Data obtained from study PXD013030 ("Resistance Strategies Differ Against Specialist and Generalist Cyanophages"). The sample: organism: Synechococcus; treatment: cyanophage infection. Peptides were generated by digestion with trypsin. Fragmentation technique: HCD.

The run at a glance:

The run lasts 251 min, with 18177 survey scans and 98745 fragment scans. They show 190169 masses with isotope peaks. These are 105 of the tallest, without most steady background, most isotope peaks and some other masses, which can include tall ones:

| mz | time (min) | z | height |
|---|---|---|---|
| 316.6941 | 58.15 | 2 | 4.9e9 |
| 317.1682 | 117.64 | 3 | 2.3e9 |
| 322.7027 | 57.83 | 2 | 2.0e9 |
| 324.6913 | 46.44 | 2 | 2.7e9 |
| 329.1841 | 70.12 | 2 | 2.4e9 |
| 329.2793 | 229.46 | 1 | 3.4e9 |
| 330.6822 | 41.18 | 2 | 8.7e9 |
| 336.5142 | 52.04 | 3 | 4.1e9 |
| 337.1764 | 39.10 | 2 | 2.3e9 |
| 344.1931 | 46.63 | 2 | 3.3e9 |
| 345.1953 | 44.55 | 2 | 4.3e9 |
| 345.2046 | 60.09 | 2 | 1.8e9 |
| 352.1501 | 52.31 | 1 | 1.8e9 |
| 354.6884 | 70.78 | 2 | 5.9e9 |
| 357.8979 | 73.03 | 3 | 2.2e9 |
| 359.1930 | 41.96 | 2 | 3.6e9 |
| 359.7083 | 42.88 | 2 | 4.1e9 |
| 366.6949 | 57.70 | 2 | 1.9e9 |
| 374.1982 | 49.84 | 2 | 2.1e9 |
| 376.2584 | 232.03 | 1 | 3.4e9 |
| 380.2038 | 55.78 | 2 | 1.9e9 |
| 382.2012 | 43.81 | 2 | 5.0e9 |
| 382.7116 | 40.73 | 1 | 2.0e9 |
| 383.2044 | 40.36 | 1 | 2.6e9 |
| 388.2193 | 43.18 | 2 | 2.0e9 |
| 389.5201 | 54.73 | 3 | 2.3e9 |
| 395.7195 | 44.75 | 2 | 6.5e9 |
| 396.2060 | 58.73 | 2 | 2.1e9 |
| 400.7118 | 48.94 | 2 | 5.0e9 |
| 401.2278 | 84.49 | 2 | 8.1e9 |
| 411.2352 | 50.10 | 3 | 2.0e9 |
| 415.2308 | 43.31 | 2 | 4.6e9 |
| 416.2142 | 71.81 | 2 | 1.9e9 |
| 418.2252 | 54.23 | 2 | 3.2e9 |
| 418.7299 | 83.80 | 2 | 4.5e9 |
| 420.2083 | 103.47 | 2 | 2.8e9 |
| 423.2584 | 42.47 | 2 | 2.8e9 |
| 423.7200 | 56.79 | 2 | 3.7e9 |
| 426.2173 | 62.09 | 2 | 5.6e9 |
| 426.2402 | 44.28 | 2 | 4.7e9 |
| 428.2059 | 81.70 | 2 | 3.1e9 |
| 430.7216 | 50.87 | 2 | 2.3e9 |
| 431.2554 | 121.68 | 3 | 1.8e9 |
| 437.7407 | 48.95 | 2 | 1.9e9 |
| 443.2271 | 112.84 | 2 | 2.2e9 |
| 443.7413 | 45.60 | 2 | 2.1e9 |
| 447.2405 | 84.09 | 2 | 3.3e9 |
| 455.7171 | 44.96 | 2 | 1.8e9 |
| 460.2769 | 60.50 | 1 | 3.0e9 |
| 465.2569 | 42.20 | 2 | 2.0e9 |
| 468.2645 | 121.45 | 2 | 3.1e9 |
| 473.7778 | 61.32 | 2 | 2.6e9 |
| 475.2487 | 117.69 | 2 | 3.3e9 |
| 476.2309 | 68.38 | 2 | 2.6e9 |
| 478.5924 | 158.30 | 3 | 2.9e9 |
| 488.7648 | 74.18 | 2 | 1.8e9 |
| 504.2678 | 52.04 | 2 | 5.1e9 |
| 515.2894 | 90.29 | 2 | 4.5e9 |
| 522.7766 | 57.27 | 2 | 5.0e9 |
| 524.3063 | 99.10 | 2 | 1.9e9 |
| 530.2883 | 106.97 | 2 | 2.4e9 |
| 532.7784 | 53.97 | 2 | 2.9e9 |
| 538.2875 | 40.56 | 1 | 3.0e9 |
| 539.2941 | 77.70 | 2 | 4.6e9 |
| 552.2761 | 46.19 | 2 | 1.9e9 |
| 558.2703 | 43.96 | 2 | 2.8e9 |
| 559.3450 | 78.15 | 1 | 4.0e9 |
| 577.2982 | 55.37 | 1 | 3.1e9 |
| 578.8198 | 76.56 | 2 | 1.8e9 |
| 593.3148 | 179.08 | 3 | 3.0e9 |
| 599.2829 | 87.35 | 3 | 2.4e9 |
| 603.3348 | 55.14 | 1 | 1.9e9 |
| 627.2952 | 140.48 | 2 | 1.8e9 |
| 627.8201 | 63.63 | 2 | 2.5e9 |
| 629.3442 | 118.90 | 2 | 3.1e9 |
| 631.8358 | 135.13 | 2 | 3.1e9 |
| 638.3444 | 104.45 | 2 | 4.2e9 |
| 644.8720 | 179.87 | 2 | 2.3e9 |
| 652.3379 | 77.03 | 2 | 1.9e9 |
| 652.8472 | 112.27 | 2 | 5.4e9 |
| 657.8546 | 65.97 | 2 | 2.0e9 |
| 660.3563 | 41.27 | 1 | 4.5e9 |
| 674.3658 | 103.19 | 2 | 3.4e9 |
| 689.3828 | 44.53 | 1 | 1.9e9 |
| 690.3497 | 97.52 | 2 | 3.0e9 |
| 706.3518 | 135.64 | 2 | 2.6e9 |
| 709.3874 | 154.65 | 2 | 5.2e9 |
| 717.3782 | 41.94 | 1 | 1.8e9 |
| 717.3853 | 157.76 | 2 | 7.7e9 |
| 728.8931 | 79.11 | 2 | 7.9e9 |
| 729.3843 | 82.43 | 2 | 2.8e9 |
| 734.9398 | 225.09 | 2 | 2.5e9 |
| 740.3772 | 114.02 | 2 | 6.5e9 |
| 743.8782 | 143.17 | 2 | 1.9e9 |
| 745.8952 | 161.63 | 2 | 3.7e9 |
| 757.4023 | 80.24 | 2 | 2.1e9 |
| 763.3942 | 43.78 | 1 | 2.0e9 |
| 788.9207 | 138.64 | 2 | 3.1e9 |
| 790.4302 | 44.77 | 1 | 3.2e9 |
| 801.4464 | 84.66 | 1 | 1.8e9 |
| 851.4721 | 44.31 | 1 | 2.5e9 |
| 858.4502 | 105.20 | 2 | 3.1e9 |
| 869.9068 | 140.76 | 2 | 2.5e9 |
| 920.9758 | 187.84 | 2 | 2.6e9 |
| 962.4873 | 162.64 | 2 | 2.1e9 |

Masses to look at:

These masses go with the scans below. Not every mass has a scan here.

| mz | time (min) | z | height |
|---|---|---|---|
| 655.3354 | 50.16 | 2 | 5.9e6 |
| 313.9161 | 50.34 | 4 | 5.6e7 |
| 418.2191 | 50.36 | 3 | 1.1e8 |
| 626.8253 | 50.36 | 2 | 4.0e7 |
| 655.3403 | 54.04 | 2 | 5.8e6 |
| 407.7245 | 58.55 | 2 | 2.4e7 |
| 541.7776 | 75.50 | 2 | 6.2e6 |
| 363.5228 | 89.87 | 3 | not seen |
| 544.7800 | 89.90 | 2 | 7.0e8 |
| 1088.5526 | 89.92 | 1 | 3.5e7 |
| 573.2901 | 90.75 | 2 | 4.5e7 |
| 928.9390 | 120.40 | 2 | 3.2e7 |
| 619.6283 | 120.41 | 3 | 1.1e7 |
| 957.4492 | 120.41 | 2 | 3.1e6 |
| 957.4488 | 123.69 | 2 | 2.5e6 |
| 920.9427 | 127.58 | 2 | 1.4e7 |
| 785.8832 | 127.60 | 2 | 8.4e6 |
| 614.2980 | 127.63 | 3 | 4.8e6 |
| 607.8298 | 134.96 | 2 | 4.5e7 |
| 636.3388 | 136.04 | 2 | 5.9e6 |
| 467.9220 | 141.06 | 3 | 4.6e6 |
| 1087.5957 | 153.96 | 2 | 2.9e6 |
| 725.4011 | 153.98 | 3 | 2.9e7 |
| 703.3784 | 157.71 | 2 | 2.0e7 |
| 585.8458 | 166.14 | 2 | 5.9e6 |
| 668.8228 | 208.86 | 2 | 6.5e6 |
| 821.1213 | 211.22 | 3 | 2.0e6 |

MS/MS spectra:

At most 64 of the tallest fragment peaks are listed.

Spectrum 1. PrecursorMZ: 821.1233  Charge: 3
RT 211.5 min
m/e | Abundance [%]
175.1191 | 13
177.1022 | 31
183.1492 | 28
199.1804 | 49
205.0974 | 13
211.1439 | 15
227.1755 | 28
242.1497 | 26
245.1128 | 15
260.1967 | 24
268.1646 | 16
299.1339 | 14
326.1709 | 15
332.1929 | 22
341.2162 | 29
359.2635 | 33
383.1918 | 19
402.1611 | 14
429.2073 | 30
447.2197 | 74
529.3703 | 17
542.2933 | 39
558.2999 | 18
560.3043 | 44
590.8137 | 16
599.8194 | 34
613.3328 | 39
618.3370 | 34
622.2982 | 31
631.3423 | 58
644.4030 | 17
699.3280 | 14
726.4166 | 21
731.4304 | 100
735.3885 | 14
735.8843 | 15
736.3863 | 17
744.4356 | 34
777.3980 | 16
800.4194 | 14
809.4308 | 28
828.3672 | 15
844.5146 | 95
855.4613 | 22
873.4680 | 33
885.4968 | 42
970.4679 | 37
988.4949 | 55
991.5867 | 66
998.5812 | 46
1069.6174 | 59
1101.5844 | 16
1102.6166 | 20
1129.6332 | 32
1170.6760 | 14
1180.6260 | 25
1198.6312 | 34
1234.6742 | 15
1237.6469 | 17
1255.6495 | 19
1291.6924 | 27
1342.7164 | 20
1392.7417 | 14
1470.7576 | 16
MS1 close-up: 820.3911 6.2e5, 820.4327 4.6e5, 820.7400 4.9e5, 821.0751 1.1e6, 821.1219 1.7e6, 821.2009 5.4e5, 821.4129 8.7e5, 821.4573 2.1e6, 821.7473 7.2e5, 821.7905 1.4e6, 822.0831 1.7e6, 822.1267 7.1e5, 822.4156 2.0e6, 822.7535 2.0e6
Top candidate: GFGTVRPGLIATGDQFISDAVVLK 99%
Assignments: a2 = 177.1022, int(LI-CO) = 199.1804, b2 = 205.0974, int(LI) = 227.1755, y2 = 260.1967, int(PGL) = 268.1646, y3 = 359.2635, int(TGDQ) = 402.1611, y5 = 529.3703, b6 = 618.3370, y6 = 644.4030, y7 = 731.4304, b15^2+ = 735.8843, b15^2+ iso1 = 736.3863, b16-H2O^2+ = 800.4194, b16^2+ = 809.4308, y8 = 844.5146, b9 = 885.4968, y9 = 991.5867, b10 = 998.5812, b11 = 1069.6174, b22^2+ = 1101.5844, y10-NH3 = 1102.6166, b12 = 1170.6760, y11 = 1234.6742, y12 = 1291.6924, b14 = 1342.7164, y13 = 1392.7417, b15 = 1470.7576

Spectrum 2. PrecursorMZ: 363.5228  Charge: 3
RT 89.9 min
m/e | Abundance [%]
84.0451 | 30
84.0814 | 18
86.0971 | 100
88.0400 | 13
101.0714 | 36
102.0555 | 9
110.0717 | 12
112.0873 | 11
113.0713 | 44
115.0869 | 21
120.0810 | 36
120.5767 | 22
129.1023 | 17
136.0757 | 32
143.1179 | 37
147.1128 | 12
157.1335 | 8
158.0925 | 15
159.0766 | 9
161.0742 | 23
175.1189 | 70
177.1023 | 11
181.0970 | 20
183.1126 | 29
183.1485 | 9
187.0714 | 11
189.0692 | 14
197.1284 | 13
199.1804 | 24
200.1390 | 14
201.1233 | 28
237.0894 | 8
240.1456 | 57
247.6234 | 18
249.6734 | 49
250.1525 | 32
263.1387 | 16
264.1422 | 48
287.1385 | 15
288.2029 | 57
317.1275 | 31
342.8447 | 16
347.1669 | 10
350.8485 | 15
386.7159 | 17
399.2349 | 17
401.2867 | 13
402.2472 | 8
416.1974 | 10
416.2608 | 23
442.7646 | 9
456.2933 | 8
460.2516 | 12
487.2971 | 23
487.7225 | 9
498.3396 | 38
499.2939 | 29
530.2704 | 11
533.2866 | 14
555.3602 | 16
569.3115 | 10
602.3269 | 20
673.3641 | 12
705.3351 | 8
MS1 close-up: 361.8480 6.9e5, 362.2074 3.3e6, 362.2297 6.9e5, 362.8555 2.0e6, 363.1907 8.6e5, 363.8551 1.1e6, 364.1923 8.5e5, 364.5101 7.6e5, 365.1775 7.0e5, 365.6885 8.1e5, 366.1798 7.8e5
Top candidate: GMQVADAQLR 99%
Assignments: immonium Q-NH3 = 84.0451, immonium L/I = 86.0971, immonium D = 88.0400, immonium Q = 101.0714, immonium R-NH3 = 112.0873, y1-NH3 = 158.0925, a2 = 161.0742, y1 = 175.1189, b2 = 189.0692, y2 = 288.2029, b3 = 317.1275, y7^2+ = 386.7159, y3-NH3 = 399.2349, b4 = 416.1974, y3 = 416.2608, y4 = 487.2971, y5 = 602.3269, y6 = 673.3641

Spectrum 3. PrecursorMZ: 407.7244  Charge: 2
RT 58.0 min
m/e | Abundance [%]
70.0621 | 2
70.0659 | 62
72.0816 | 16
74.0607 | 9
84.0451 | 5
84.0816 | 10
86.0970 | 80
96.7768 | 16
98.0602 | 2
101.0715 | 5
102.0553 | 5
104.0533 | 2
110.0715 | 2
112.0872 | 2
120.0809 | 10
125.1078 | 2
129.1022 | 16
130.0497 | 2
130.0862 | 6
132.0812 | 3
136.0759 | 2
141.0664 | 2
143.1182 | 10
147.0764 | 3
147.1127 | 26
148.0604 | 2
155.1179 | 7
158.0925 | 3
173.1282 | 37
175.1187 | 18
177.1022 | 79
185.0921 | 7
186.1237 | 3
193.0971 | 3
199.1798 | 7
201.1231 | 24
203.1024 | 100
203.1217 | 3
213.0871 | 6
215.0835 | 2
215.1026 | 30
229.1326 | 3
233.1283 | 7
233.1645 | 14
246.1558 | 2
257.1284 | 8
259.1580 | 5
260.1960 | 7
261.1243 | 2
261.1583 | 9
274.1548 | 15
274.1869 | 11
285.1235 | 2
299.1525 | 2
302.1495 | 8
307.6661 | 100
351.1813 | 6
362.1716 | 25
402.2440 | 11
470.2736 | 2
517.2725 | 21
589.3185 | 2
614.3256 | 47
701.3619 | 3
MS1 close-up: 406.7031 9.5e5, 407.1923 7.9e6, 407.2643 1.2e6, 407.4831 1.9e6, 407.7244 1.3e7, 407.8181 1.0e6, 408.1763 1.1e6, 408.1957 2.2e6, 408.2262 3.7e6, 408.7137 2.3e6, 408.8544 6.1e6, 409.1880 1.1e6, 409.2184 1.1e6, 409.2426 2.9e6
Top candidate: LSPDQVR 95%
Assignments: immonium P = 70.0659, immonium V = 72.0816, immonium Q-NH3 = 84.0451, immonium L/I = 86.0970, immonium Q = 101.0715, immonium R-NH3 = 112.0872, y1-NH3 = 158.0925, a2 = 173.1282, y1 = 175.1187, int(SP) = 185.0921, b2 = 201.1231, int(PD) = 213.0871, y2 = 274.1869, y5-NH3^2+ = 299.1525, y5^2+ = 307.6661, y6^2+ = 351.1813, y3 = 402.2440, y4 = 517.2725, y5 = 614.3256, y6 = 701.3619

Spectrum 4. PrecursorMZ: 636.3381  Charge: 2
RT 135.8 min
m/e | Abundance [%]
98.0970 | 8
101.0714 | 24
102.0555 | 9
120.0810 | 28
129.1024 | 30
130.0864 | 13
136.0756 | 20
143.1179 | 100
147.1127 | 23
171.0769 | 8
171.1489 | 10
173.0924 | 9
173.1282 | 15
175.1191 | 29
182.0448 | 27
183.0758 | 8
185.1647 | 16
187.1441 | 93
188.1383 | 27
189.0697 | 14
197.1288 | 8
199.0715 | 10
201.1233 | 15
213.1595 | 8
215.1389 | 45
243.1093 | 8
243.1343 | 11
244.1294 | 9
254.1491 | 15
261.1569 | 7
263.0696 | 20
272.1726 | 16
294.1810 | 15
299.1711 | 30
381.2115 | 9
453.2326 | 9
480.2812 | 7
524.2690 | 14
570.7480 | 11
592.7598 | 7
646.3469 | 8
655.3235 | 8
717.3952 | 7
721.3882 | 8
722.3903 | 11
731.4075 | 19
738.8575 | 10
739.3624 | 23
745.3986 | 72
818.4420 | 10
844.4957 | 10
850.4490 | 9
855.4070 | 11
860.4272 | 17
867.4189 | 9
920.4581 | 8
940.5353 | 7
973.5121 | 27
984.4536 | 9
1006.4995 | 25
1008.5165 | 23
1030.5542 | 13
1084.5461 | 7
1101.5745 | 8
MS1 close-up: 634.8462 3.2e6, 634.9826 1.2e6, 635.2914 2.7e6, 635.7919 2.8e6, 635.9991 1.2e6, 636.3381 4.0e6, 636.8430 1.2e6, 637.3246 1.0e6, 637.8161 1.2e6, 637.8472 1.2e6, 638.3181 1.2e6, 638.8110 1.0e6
Top candidate: (+57.02)-LQLDPTFQPR 90%
Assignments: immonium Q = 101.0714, immonium F = 120.0810, a1 = 143.1179, y1 = 175.1191, y2 = 272.1726, b2 = 299.1711, y6 = 745.3986, y7 = 860.4272, y8 = 973.5121, y9-NH3 = 1084.5461, y9 = 1101.5745

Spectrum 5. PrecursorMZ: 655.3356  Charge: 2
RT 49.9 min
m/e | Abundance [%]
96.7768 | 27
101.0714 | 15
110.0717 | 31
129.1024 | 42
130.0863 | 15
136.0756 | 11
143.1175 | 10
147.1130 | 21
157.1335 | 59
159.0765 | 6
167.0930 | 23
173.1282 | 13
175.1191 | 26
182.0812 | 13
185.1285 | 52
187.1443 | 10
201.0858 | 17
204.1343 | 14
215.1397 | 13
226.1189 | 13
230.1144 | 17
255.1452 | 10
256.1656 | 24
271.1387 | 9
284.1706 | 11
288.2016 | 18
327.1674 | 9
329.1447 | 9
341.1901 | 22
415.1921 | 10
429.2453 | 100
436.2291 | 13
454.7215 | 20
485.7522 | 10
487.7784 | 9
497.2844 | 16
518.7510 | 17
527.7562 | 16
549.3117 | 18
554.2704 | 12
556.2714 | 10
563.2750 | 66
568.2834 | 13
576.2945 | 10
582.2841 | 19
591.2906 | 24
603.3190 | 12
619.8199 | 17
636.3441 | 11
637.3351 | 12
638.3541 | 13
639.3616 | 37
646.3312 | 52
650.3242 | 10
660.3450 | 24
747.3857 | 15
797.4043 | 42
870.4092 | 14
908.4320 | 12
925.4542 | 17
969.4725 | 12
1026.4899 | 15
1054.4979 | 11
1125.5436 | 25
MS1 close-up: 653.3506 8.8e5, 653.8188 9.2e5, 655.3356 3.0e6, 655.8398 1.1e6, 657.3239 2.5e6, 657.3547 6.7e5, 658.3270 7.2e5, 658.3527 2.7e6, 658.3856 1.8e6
Top candidate: ALAEQHYGVH(+57.02)K 75%
Assignments: immonium Q = 101.0714, immonium H = 110.0717, y1-H2O = 129.1024, y1-NH3 = 130.0863, immonium Y = 136.0756, y1 = 147.1130, a2 = 157.1335, b2 = 185.1285, int(AE) = 201.0858, b3 = 256.1656, int(AEQ) = 329.1447, y2 = 341.1901, y7-NH3^2+ = 454.7215, y4 = 497.2844, y8-H2O^2+ = 518.7510, y8^2+ = 527.7562, y9-H2O^2+ = 554.2704, y9^2+ = 563.2750, b10^2+ = 582.2841, y10^2+ = 619.8199, parent-H2O^2+ = 646.3312, b6 = 650.3242, y5 = 660.3450, y6 = 797.4043, b8 = 870.4092, y7-NH3 = 908.4320, y7 = 925.4542, b9 = 969.4725, y8 = 1054.4979, y9 = 1125.5436

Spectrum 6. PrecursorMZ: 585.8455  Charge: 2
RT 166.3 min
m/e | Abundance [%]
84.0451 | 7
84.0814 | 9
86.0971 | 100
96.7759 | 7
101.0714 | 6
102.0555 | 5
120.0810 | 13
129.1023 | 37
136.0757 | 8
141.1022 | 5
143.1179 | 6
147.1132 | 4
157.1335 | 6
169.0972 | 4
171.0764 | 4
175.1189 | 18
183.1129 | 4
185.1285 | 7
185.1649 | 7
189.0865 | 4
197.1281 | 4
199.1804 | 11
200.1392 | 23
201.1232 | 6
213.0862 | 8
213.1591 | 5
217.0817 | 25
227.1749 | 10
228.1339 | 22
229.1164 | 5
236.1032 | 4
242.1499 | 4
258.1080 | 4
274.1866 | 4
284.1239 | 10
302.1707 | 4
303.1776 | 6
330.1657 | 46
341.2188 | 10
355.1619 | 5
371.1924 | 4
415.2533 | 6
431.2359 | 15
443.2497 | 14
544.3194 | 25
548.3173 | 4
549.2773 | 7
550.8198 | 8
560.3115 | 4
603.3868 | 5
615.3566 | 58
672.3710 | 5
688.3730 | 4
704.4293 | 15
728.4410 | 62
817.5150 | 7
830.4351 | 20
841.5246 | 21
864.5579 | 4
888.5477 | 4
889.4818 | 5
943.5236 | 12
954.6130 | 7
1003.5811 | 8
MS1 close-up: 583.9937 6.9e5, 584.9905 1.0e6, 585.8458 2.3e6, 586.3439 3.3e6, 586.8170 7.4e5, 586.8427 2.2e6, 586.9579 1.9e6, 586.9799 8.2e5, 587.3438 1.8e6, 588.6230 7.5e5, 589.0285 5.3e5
Top candidate: TDLLLALQQR 99%
Assignments: immonium Q-NH3 = 84.0451, immonium L/I = 86.0971, immonium Q = 101.0714, int(LA-CO) = 157.1335, y1 = 175.1189, int(LA) = 185.1285, a2 = 189.0865, int(LL-CO) = 199.1804, int(DL-CO) = 201.1232, b2 = 217.0817, int(LL) = 227.1749, int(DL) = 229.1164, int(LQ) = 242.1499, a3 = 302.1707, y2 = 303.1776, b3 = 330.1657, a4 = 415.2533, y3 = 431.2359, b4 = 443.2497, y4 = 544.3194, y5 = 615.3566, y6 = 728.4410, y7 = 841.5246, y8 = 954.6130

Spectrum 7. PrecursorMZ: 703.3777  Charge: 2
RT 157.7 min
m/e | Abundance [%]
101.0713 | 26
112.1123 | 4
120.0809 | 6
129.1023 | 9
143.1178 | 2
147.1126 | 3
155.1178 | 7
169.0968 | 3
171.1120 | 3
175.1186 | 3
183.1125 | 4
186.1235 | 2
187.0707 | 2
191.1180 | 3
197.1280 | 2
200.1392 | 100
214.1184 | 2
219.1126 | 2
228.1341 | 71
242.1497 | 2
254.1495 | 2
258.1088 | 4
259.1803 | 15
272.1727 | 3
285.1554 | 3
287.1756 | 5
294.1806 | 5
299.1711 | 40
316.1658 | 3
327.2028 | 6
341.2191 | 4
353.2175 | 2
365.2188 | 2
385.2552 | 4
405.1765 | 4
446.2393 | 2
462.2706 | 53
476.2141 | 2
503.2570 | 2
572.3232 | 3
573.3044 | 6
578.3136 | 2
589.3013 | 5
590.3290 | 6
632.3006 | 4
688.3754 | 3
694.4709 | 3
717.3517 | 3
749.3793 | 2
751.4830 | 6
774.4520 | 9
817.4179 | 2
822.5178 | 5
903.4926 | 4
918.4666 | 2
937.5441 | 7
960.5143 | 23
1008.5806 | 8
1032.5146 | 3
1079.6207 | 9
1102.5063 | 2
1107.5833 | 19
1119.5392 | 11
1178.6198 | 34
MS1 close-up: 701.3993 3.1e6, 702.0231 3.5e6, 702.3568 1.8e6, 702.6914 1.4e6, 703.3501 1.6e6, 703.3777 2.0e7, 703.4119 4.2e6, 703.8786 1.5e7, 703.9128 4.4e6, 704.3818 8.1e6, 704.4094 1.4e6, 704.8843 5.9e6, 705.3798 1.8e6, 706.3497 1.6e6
Top candidate: (+57.02)-AVAFGEALQPAFK 75%
Assignments: a1 = 101.0713, immonium F = 120.0809, y1-H2O = 129.1023, int(VA-CO) = 143.1178, y1 = 147.1126, int(PA) = 169.0968, int(VA) = 171.1120, int(GE) = 187.0707, int(AF-CO) = 191.1180, a2 = 200.1392, int(AF) = 219.1126, b2 = 228.1341, int(LQ) = 242.1497, int(GEA) = 258.1088, y2 = 294.1806, b3 = 299.1711, int(PAF) = 316.1658, y3 = 365.2188, int(AFGE) = 405.1765, b4 = 446.2393, y4 = 462.2706, b5 = 503.2570, y5-NH3 = 573.3044, y5 = 590.3290, b6 = 632.3006, y7 = 774.4520, y8 = 903.4926, y9 = 960.5143, y10 = 1107.5833, y11 = 1178.6198

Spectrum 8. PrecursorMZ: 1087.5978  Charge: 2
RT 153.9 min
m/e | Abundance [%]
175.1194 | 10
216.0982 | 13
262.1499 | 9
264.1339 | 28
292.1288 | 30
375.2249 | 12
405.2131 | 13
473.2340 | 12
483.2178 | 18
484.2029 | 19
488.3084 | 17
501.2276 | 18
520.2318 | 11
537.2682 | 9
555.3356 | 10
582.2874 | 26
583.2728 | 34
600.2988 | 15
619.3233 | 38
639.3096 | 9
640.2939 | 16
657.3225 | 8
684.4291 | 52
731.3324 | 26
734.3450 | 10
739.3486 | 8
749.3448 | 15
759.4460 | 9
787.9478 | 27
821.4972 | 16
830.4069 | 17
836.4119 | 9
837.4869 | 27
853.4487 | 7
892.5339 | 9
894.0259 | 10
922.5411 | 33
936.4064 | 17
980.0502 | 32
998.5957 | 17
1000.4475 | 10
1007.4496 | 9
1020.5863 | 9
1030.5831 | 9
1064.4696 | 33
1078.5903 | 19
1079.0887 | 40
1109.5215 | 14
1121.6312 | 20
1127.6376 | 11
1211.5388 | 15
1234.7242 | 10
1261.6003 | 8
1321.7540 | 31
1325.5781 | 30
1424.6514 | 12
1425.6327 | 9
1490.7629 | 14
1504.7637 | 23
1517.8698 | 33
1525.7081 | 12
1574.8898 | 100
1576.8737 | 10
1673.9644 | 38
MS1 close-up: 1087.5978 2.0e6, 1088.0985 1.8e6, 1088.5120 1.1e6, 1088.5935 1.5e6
Top candidate: NTN(+0.98)GIVGPVSLTQAHPVLVEK 99%
Assignments: b2 = 216.0982, y3 = 375.2249, a5 = 473.2340, b5-H2O = 483.2178, b5-NH3 = 484.2029, y4 = 488.3084, b5 = 501.2276, b6-H2O = 582.2874, b6-NH3 = 583.2728, b6 = 600.2988, b7-H2O = 639.3096, b7-NH3 = 640.2939, b7 = 657.3225, y6 = 684.4291, y14^2+ = 759.4460, y15^2+ = 787.9478, y7 = 821.4972, b9-NH3 = 836.4119, y16^2+ = 837.4869, b9 = 853.4487, y8 = 892.5339, y17^2+ = 894.0259, y18^2+ = 922.5411, y19^2+ = 980.0502, y9 = 1020.5863, y20^2+ = 1030.5831, parent-H2O^2+ = 1078.5903, parent-NH3^2+ = 1079.0887, y10 = 1121.6312, y11 = 1234.7242, y12 = 1321.7540, b15 = 1490.7629, y14 = 1517.8698, y15 = 1574.8898, y16 = 1673.9644

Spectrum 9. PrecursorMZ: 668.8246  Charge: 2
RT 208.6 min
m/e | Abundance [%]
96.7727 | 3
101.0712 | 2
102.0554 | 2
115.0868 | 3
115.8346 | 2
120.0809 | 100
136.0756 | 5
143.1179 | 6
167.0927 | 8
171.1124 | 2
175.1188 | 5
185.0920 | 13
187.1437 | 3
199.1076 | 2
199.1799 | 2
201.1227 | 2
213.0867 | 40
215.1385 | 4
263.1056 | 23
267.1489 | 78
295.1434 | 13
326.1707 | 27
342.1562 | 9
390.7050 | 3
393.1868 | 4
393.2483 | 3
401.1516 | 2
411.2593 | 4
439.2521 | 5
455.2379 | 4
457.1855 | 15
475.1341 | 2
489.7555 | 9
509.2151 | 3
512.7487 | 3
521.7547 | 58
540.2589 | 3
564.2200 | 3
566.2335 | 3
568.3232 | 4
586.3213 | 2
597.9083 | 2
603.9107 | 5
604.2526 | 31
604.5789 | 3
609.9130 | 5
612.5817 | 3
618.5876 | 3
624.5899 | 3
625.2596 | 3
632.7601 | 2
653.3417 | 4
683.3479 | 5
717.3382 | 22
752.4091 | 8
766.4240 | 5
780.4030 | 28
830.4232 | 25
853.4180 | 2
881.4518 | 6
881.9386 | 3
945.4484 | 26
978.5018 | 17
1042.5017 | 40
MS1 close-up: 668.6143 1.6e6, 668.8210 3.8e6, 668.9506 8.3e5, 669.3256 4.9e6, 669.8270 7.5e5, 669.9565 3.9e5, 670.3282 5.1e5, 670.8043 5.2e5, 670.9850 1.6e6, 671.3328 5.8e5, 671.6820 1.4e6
Top candidate: FFPDLLFH(+57.02)PM(+15.99) 75% or FFPDLLFH(+57.02)P(+15.99)M 15%
Too few site-determining ions to place the modification firmly.
Assignments (top candidate): y1-CH4SO = 102.0554, immonium F = 120.0809, int(PD-CO) = 185.0920, y2-CH4SO = 199.1076, int(PD) = 213.0867, y2 = 263.1056, a2 = 267.1489, b2 = 295.1434, int(PDL) = 326.1707, int(FH(+57.02)) = 342.1562, y3-CH4SO = 393.1868, int(PDLL) = 439.2521, int(LFH(+57.02)) = 455.2379, y3 = 457.1855, y8-CH4SO^2+ = 489.7555, y8-H2O^2+ = 512.7487, y8^2+ = 521.7547, y4-CH4SO = 540.2589, int(LLFH(+57.02)) = 568.3232, int(PDLLF) = 586.3213, y4 = 604.2526, y5-CH4SO = 653.3417, y5 = 717.3382, y6-CH4SO = 766.4240, int(PDLLFH(+57.02)) = 780.4030, y6 = 830.4232, y7-CH4SO = 881.4518, y7 = 945.4484, y8-CH4SO = 978.5018, y8 = 1042.5017

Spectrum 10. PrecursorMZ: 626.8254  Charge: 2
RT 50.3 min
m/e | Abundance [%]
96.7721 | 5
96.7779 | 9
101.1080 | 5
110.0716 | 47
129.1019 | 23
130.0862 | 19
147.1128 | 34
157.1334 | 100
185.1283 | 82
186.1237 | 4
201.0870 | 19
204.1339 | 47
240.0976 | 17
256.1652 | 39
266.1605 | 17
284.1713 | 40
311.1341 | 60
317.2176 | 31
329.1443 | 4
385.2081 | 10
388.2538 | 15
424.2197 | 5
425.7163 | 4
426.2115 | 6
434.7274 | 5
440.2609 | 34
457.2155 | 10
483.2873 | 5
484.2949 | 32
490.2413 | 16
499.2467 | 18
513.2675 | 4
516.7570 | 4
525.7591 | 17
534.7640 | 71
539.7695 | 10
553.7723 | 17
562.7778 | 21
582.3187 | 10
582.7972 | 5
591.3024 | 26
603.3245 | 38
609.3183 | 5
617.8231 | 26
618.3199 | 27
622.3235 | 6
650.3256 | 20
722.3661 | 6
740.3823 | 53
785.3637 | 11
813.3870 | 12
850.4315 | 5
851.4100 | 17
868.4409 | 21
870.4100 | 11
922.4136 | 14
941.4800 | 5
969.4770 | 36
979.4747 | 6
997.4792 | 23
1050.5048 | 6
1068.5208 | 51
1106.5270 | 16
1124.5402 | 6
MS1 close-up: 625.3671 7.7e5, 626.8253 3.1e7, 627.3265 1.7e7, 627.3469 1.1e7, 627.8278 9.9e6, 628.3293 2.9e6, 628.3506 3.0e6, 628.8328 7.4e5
Top candidate: ALAEQHYGVHK 99%
Assignments: immonium K = 101.1080, immonium H = 110.0716, y1-H2O = 129.1019, y1-NH3 = 130.0862, y1 = 147.1128, a2 = 157.1334, b2 = 185.1283, int(AE) = 201.0870, b3 = 256.1652, y2-H2O = 266.1605, y2 = 284.1713, int(AEQ-H2O) = 311.1341, int(AEQ) = 329.1443, b4 = 385.2081, y7-NH3^2+ = 426.2115, y7^2+ = 434.7274, y4 = 440.2609, int(HYGV) = 457.2155, y8-H2O^2+ = 490.2413, y8^2+ = 499.2467, b5 = 513.2675, y9-H2O^2+ = 525.7591, y9^2+ = 534.7640, b10^2+ = 553.7723, y10-NH3^2+ = 582.7972, y10^2+ = 591.3024, y5 = 603.3245, parent-H2O^2+ = 617.8231, parent-H2O^2+ iso1 = 618.3199, b6 = 650.3256, y6 = 740.3823, b7 = 813.3870, y7-NH3 = 851.4100, y7 = 868.4409, b8 = 870.4100, a9 = 941.4800, b9 = 969.4770, y8-H2O = 979.4747, y8 = 997.4792, y9-H2O = 1050.5048, y9 = 1068.5208, b10 = 1106.5270

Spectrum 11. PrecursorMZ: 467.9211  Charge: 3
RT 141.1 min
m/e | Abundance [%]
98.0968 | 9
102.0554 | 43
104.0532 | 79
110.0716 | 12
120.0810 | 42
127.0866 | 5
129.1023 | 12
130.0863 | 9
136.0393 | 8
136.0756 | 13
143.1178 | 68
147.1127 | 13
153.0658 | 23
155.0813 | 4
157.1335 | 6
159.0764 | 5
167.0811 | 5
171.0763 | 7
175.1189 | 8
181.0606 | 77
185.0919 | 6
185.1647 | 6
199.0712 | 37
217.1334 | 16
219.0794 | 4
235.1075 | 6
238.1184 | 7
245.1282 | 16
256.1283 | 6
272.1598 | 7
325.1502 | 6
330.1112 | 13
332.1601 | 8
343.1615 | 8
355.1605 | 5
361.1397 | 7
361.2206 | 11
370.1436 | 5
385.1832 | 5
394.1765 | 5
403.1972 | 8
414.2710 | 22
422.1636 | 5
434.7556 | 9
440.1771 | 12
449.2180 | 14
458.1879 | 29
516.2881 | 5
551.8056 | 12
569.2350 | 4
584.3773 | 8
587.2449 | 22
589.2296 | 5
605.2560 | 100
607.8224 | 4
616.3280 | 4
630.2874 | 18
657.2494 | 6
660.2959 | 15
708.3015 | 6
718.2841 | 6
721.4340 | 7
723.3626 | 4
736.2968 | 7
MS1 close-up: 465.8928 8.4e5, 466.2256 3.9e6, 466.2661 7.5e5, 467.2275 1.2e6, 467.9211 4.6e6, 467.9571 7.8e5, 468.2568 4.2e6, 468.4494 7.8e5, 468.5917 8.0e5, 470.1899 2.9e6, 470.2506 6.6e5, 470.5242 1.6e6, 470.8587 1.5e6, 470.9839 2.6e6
Top candidate: (+57.02)-LEAYFHAVPGIK 70%
Assignments: immonium E = 102.0554, immonium H = 110.0716, immonium F = 120.0810, y1-H2O = 129.1023, y1-NH3 = 130.0863, immonium Y = 136.0756, a1 = 143.1178, y1 = 147.1127, a2 = 272.1598, y7^2+ = 361.2206, y4 = 414.2710, y8^2+ = 434.7556, y9^2+ = 516.2881, y10^2+ = 551.8056, y6 = 584.3773, y11^2+ = 616.3280, y7 = 721.4340

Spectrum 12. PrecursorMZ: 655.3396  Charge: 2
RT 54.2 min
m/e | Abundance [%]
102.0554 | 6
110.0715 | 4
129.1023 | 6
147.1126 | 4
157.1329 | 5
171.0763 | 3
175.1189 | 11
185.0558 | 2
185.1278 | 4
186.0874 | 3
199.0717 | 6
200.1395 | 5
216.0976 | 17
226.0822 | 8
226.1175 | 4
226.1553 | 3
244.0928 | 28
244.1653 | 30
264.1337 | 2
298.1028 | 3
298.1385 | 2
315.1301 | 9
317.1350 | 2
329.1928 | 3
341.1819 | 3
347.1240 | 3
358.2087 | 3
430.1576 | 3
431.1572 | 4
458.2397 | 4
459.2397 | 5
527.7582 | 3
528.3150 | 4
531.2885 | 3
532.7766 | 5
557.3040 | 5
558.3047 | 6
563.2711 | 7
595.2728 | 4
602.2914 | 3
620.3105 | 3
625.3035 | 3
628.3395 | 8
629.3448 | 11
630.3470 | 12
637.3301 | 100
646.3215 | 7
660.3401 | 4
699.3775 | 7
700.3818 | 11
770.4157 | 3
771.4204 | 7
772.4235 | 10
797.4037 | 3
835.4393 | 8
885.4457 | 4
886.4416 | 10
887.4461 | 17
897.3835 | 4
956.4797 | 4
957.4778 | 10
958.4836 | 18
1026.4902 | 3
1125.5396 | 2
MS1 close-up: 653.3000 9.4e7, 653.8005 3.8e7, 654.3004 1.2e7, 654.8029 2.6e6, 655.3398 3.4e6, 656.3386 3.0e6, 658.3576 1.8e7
Top candidate: ALAEQHYGVH(+57.02)K 25% or ALAEQH(+57.02)YGVHK 5%
Too few site-determining ions to place the modification firmly.
Assignments (top candidate): immonium E = 102.0554, immonium H = 110.0715, y1-H2O = 129.1023, y1 = 147.1126, a2 = 157.1329, b2 = 185.1278, y8^2+ = 527.7582, y9^2+ = 563.2711, parent-H2O^2+ = 646.3215, y5 = 660.3401, y6 = 797.4037, y9 = 1125.5396

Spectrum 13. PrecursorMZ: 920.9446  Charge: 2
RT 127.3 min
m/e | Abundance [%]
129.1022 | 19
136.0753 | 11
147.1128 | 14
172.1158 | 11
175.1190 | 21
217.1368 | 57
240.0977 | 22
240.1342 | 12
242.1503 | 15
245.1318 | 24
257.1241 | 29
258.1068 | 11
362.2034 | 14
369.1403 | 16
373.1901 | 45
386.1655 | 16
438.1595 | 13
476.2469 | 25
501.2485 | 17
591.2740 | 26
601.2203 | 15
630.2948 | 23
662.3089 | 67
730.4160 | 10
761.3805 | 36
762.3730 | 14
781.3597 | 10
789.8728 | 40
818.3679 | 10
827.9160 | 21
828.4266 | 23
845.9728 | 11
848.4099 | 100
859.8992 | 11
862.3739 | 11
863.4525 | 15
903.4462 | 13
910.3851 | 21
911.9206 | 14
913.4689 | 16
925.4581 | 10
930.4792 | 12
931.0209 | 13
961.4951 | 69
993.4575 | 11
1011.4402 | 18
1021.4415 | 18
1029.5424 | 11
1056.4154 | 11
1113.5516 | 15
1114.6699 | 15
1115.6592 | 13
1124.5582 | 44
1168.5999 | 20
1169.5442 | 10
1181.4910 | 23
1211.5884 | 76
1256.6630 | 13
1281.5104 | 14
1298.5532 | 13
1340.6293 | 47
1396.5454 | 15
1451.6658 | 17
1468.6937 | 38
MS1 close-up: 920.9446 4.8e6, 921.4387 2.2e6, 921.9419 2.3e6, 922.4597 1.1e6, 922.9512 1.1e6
Top candidate: MIQQESYLSVADNSGAK 99%
Assignments: y1-H2O = 129.1022, immonium Y = 136.0753, y1 = 147.1128, a2 = 217.1368, int(QE-H2O) = 240.0977, int(IQ) = 242.1503, b2 = 245.1318, int(QQ) = 257.1241, int(QE) = 258.1068, y4 = 362.2034, b3 = 373.1901, int(QQE) = 386.1655, y5 = 476.2469, b4 = 501.2485, y6 = 591.2740, b5 = 630.2948, y7 = 662.3089, y8 = 761.3805, y15-H2O^2+ = 789.8728, y9 = 848.4099, b7-H2O = 862.3739, y10 = 961.4951, y11 = 1124.5582, y12 = 1211.5884, y13 = 1340.6293, y14-NH3 = 1451.6658, y14 = 1468.6937

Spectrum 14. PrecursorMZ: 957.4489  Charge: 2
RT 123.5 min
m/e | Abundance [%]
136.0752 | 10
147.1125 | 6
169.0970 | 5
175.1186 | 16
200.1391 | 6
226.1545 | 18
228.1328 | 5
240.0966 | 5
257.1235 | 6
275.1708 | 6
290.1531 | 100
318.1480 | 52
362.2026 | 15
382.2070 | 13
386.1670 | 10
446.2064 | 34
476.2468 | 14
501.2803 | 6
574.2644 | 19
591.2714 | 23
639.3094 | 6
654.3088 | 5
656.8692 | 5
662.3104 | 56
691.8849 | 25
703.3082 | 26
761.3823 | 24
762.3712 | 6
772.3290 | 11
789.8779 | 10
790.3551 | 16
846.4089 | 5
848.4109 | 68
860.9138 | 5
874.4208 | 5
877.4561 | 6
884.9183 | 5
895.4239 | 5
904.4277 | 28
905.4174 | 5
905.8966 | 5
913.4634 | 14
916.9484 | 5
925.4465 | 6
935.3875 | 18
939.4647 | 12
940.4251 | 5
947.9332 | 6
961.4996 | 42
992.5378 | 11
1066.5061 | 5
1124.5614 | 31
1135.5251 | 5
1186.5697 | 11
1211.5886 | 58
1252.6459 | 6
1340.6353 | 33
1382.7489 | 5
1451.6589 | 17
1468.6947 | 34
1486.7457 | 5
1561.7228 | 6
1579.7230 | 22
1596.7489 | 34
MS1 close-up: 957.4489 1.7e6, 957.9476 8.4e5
Relative to scan 13, this peptide measures about 73.01 Da heavier. Recurring here: that scan's y7, y8, y9, y10, y11, y12, y13 and y14. Shifted by that mass: scan 13's b2 to 318.1480, b3 to 446.2064, b4 to 574.2644, b5 to 703.3082.
Top candidate: (+57.02)-M(+15.99)IQQESYLSVADNSGAK 65%
Assignments: immonium Y = 136.0752, y1 = 147.1125, y2-H2O = 200.1391, int(QQ) = 257.1235, y3 = 275.1708, a2 = 290.1531, b2 = 318.1480, y4 = 362.2026, b3-CH4SO = 382.2070, int(QQE) = 386.1670, b3 = 446.2064, y5 = 476.2468, b4 = 574.2644, y6 = 591.2714, b5-CH4SO = 639.3094, y7 = 662.3104, b5 = 703.3082, y8 = 761.3823, b6-H2O = 772.3290, y15-H2O^2+ = 789.8779, y16-H2O^2+ = 846.4089, y9 = 848.4109, parent-CH4SO^2+ = 925.4465, b7-H2O = 935.3875, y10 = 961.4996, y11 = 1124.5614, y12 = 1211.5886, y13 = 1340.6353, y14-NH3 = 1451.6589, y14 = 1468.6947, y15-NH3 = 1579.7230, y15 = 1596.7489

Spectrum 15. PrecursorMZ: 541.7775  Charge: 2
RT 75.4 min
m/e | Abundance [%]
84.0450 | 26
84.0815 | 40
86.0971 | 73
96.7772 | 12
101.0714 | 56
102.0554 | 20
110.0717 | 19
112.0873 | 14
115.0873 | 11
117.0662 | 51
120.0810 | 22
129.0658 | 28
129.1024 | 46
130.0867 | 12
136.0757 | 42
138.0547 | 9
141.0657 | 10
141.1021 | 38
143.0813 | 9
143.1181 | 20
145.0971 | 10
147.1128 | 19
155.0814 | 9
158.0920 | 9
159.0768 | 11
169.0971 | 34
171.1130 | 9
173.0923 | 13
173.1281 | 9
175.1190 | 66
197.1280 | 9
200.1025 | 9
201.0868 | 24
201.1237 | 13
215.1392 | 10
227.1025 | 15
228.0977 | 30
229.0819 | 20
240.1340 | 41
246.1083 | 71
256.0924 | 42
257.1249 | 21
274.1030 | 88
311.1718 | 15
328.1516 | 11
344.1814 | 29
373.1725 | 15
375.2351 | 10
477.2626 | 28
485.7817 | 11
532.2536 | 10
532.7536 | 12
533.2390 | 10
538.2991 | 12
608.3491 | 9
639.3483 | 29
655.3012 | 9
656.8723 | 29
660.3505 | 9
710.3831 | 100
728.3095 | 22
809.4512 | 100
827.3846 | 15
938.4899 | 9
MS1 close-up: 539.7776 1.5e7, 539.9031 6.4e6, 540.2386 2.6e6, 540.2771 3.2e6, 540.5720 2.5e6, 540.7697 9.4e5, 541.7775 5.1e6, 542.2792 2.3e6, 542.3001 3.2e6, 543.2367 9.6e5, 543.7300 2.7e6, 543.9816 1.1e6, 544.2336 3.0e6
Top candidate: (+57.02)-SEVATYTVR 85%
Assignments: immonium E-H2O = 84.0450, immonium E = 102.0554, immonium R-NH3 = 112.0873, a1 = 117.0662, immonium Y = 136.0757, int(VA-CO) = 143.1181, int(AT-CO) = 145.0971, int(AT-H2O) = 155.0814, y1-NH3 = 158.0920, int(VA) = 171.1130, int(AT) = 173.0923, int(TV-CO) = 173.1281, y1 = 175.1190, int(TV) = 201.1237, a2 = 246.1083, b2-H2O = 256.0924, b2 = 274.1030, y5-H2O^2+ = 311.1718, b3 = 373.1725, y3 = 375.2351, y4 = 538.2991, y5 = 639.3483, y6 = 710.3831, y7 = 809.4512, y8 = 938.4899

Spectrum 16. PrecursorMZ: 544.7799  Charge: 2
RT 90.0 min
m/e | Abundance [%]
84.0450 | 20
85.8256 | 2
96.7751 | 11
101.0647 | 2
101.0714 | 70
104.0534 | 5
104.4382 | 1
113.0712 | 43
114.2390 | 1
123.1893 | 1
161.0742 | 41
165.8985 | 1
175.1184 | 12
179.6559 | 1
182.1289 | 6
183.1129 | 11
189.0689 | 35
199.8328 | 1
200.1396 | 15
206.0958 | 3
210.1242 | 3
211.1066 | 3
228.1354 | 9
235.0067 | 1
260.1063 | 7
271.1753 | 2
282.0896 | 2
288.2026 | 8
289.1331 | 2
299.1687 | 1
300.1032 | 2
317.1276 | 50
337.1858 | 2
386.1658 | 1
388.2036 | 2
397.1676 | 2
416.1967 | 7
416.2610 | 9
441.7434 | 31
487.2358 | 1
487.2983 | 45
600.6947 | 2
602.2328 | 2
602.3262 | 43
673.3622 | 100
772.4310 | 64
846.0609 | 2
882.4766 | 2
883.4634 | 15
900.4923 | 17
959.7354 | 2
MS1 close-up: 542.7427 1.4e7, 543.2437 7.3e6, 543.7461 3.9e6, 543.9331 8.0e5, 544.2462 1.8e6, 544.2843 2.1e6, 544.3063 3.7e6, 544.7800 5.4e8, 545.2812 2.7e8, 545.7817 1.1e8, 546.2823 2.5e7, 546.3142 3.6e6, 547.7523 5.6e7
The same neutral mass as scan 2, in a different charge state and at about the same time. Recurring here: that scan's b3, b4, y1, y2, y3, y4, y5 and y6.
Top candidate: GMQVADAQLR 99%
Assignments: immonium Q-NH3 = 84.0450, immonium Q = 101.0714, immonium M = 104.0534, a2 = 161.0742, y1 = 175.1184, b2 = 189.0689, int(QV-CO) = 200.1396, int(QV) = 228.1354, int(MQ) = 260.1063, y2-NH3 = 271.1753, y2 = 288.2026, a3 = 289.1331, int(QVA) = 299.1687, b3-NH3 = 300.1032, b3 = 317.1276, y6^2+ = 337.1858, int(ADAQ) = 386.1658, a4 = 388.2036, b4 = 416.1967, y3 = 416.2610, y8-H2O^2+ = 441.7434, b5 = 487.2358, y4 = 487.2983, y5 = 602.3262, y6 = 673.3622, y7 = 772.4310, y8-H2O = 882.4766, y8-NH3 = 883.4634, y8 = 900.4923

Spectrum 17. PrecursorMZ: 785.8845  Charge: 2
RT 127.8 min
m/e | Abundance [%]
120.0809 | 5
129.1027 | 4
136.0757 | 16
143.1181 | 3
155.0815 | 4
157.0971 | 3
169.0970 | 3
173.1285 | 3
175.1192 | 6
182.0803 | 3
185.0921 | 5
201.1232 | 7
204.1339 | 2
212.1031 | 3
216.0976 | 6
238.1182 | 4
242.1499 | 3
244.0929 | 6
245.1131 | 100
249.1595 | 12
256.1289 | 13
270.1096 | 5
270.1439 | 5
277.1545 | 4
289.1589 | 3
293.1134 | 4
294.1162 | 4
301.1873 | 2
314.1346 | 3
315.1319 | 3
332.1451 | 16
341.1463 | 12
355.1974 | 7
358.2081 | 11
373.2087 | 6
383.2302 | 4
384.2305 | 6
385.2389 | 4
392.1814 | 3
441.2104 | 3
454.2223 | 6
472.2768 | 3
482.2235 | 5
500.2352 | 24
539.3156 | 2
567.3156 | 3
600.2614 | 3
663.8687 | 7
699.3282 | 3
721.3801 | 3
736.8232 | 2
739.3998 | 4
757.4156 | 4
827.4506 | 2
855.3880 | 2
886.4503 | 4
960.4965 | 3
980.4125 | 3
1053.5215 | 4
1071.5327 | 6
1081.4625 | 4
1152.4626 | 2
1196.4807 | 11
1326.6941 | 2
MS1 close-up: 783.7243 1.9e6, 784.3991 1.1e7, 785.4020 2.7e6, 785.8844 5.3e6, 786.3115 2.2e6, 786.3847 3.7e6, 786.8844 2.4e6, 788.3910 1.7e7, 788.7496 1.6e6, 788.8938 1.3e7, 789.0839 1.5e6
Top candidate: ATTVVDGLEGQPASPE 90%
Assignments: b2-H2O = 155.0815, int(SP-CO) = 157.0971, int(PA) = 169.0970, int(TV-CO) = 173.1285, int(SP) = 185.0921, int(TV) = 201.1232, y2 = 245.1131, b3-H2O = 256.1289, y3-H2O = 314.1346, int(EGQ) = 315.1319, y3 = 332.1451, b4-H2O = 355.1974, b4 = 373.2087, b5 = 472.2768, y5-H2O = 482.2235, y5 = 500.2352, b8-H2O = 739.3998, b8 = 757.4156, b9 = 886.4503, b11-H2O = 1053.5215, b11 = 1071.5327

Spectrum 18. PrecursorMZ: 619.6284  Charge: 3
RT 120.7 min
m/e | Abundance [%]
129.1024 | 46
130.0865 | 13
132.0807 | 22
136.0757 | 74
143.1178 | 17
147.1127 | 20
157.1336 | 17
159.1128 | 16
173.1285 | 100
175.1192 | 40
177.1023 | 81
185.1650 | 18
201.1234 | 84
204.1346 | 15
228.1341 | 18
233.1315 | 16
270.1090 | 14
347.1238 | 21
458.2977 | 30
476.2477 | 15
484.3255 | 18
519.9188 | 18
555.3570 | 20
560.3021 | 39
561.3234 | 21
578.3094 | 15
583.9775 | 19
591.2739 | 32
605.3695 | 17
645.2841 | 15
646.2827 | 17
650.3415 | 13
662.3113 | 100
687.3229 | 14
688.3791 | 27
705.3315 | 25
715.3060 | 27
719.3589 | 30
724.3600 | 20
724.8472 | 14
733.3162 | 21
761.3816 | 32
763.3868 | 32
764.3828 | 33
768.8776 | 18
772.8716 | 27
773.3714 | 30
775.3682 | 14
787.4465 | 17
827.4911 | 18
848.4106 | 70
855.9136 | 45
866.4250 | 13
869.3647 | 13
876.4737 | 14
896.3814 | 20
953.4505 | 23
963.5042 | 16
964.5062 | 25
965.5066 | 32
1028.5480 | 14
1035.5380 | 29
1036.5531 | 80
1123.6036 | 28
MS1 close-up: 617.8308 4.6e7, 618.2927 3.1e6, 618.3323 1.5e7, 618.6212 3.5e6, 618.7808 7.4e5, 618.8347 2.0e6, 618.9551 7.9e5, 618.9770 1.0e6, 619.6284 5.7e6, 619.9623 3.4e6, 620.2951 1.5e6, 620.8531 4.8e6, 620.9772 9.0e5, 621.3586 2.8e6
Compared with scan 13, this peptide measures about 15.99 Da heavier. The peaks in common include scan 13's y1, y5, y6, y7, y8 and y9. Moved by the same mass: that scan's b5 to 646.2827.
Top candidate: M(+15.99)IQQESYLSVADNSGAK 99%
Assignments: y1-H2O = 129.1024, y1-NH3 = 130.0865, immonium Y = 136.0757, y1 = 147.1127, y2-NH3 = 201.1234, a2 = 233.1315, y5 = 476.2477, y6 = 591.2739, y7-NH3 = 645.2841, b5 = 646.2827, y7 = 662.3113, b6-H2O = 715.3060, b6 = 733.3162, y8 = 761.3816, y9 = 848.4106, b7 = 896.3814

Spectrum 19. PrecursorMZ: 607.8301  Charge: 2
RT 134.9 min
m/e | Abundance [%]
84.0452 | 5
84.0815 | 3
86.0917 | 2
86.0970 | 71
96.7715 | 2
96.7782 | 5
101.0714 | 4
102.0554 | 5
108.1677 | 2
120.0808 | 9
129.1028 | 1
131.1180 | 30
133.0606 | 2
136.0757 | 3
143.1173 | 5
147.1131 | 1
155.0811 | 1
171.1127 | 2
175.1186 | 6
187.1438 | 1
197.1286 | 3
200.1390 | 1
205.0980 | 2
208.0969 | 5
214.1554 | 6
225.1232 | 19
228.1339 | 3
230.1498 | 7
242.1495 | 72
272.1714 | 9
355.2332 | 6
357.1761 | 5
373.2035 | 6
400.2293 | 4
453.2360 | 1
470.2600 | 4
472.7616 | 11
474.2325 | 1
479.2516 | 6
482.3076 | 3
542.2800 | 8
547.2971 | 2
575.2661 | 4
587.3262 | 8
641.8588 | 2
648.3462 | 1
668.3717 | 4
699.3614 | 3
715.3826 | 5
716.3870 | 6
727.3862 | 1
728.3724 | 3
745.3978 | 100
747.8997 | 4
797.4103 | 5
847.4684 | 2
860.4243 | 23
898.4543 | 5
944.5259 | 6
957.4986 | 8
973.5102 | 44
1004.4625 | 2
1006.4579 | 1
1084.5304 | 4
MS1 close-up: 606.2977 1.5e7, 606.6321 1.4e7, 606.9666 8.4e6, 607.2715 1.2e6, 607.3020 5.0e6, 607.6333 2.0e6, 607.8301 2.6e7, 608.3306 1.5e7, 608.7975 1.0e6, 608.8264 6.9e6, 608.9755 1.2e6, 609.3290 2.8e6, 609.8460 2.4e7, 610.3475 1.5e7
Against scan 4, this peptide measures about 57.02 Da lighter. Shared peaks include scan 4's y1, y2, y6, y7 and y8. Moved by the same mass: scan 4's b2 to 242.1495.
Top candidate: LQLDPTFQPR 99%
Assignments: immonium Q-NH3 = 84.0452, immonium L/I = 86.0970, immonium Q = 101.0714, immonium F = 120.0808, y1 = 175.1186, a2 = 214.1554, b2-NH3 = 225.1232, b2 = 242.1495, y2 = 272.1714, b3 = 355.2332, int(QLD) = 357.1761, y6^2+ = 373.2035, y3 = 400.2293, b4-NH3 = 453.2360, b4 = 470.2600, int(PTFQ) = 474.2325, y9-H2O^2+ = 542.2800, y4 = 547.2971, y5 = 648.3462, y6-H2O = 727.3862, y6-NH3 = 728.3724, y6 = 745.3978, b7-H2O = 797.4103, y7 = 860.4243, y8 = 973.5102, y9-NH3 = 1084.5304

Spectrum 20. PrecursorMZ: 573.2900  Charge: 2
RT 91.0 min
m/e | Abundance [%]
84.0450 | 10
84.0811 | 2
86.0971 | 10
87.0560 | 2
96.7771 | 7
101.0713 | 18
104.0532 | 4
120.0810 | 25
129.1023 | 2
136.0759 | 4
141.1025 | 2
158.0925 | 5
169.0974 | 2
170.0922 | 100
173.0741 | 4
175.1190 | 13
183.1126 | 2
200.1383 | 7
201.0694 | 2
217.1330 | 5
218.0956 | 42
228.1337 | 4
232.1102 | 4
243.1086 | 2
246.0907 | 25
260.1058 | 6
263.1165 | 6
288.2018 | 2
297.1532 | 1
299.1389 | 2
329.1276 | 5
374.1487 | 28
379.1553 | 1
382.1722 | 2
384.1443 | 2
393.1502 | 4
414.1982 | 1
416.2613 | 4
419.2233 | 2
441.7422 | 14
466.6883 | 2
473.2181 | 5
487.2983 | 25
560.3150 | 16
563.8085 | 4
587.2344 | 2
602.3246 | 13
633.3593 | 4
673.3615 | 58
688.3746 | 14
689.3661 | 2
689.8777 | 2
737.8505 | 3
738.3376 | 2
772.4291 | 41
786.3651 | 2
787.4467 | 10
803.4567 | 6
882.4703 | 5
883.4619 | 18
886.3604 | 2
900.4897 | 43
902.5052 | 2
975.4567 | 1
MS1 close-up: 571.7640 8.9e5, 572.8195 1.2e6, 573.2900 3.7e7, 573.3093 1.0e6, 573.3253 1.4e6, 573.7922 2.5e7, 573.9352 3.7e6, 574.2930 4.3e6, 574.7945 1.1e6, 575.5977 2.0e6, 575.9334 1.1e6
Against scan 2, this peptide measures about 57.02 Da heavier. Shared peaks include scan 2's y1, y2, y3, y4, y5 and y6. Moved by the same mass: scan 2's b2 to 246.0907, b3 to 374.1487, b4 to 473.2181.
Top candidate: (+57.02)-GMQVADAQLR 60% or GM(+57.02)QVADAQLR 10%
Too few site-determining ions to place the modification firmly.
Assignments (top candidate): immonium Q-NH3 = 84.0450, immonium L/I = 86.0971, a1 = 87.0560, immonium Q = 101.0713, immonium M = 104.0532, y1-NH3 = 158.0925, y1 = 175.1190, int(QV-CO) = 200.1383, a2 = 218.0956, int(QV) = 228.1337, int(MQ-CO) = 232.1102, b2 = 246.0907, int(MQ) = 260.1058, y2 = 288.2018, b3 = 374.1487, int(QVAD) = 414.1982, y3 = 416.2613, y8-H2O^2+ = 441.7422, b4 = 473.2181, y4 = 487.2983, y5 = 602.3246, y6 = 673.3615, y7 = 772.4291, y8-H2O = 882.4703, y8-NH3 = 883.4619, y8 = 900.4897

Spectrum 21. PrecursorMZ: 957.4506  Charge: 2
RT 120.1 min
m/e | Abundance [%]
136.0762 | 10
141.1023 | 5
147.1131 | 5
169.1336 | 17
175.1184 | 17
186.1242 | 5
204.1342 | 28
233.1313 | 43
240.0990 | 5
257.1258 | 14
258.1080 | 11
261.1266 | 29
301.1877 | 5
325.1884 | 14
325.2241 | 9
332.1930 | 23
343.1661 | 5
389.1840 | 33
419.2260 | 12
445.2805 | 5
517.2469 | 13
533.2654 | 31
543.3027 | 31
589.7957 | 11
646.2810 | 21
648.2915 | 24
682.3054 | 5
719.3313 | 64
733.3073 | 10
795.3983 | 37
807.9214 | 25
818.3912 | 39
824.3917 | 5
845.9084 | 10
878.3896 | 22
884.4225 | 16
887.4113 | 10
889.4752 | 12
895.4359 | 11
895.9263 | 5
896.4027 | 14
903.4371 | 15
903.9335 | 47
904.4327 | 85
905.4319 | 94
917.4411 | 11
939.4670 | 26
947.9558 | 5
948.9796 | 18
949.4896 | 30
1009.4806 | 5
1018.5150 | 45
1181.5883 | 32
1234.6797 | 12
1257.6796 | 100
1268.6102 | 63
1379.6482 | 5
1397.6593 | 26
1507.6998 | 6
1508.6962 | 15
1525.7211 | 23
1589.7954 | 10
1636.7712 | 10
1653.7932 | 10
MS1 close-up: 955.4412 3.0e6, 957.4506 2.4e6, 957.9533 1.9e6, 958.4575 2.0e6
Top candidate: no reliable match

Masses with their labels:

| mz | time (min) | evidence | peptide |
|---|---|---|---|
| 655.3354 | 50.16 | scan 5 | ALAEQHYGVH(+57.02)K (uncertain) |
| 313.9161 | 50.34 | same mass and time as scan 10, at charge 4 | ALAEQHYGVHK |
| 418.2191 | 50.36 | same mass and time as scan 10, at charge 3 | ALAEQHYGVHK |
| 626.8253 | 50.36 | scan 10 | ALAEQHYGVHK |
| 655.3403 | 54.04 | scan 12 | ALAEQHYGVH(+57.02)K (only a guess) |
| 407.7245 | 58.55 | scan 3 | LSPDQVR |
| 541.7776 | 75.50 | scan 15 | (+57.02)-SEVATYTVR |
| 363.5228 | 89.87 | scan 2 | GMQVADAQLR |
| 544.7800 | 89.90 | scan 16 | GMQVADAQLR |
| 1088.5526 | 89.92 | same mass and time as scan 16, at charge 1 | GMQVADAQLR |
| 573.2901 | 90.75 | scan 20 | (+57.02)-GMQVADAQLR (uncertain) |
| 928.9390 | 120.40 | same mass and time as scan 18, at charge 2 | M(+15.99)IQQESYLSVADNSGAK |
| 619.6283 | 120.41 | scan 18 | M(+15.99)IQQESYLSVADNSGAK |
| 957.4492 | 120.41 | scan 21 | no label |
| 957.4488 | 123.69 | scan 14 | (+57.02)-M(+15.99)IQQESYLSVADNSGAK (uncertain) |
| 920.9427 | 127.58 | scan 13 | MIQQESYLSVADNSGAK |
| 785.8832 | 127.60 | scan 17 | ATTVVDGLEGQPASPE |
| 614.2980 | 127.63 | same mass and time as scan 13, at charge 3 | MIQQESYLSVADNSGAK |
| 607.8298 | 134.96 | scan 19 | LQLDPTFQPR |
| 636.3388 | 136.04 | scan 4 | (+57.02)-LQLDPTFQPR |
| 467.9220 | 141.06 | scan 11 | (+57.02)-LEAYFHAVPGIK (uncertain) |
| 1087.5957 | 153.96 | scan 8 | NTN(+0.98)GIVGPVSLTQAHPVLVEK |
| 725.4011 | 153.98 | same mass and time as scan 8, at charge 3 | NTN(+0.98)GIVGPVSLTQAHPVLVEK |
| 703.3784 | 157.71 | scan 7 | (+57.02)-AVAFGEALQPAFK (uncertain) |
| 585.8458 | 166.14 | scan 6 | TDLLLALQQR |
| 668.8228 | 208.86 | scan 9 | FFPDLLFH(+57.02)PM(+15.99) (site uncertain) |
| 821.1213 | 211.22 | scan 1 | GFGTVRPGLIATGDQFISDAVVLK |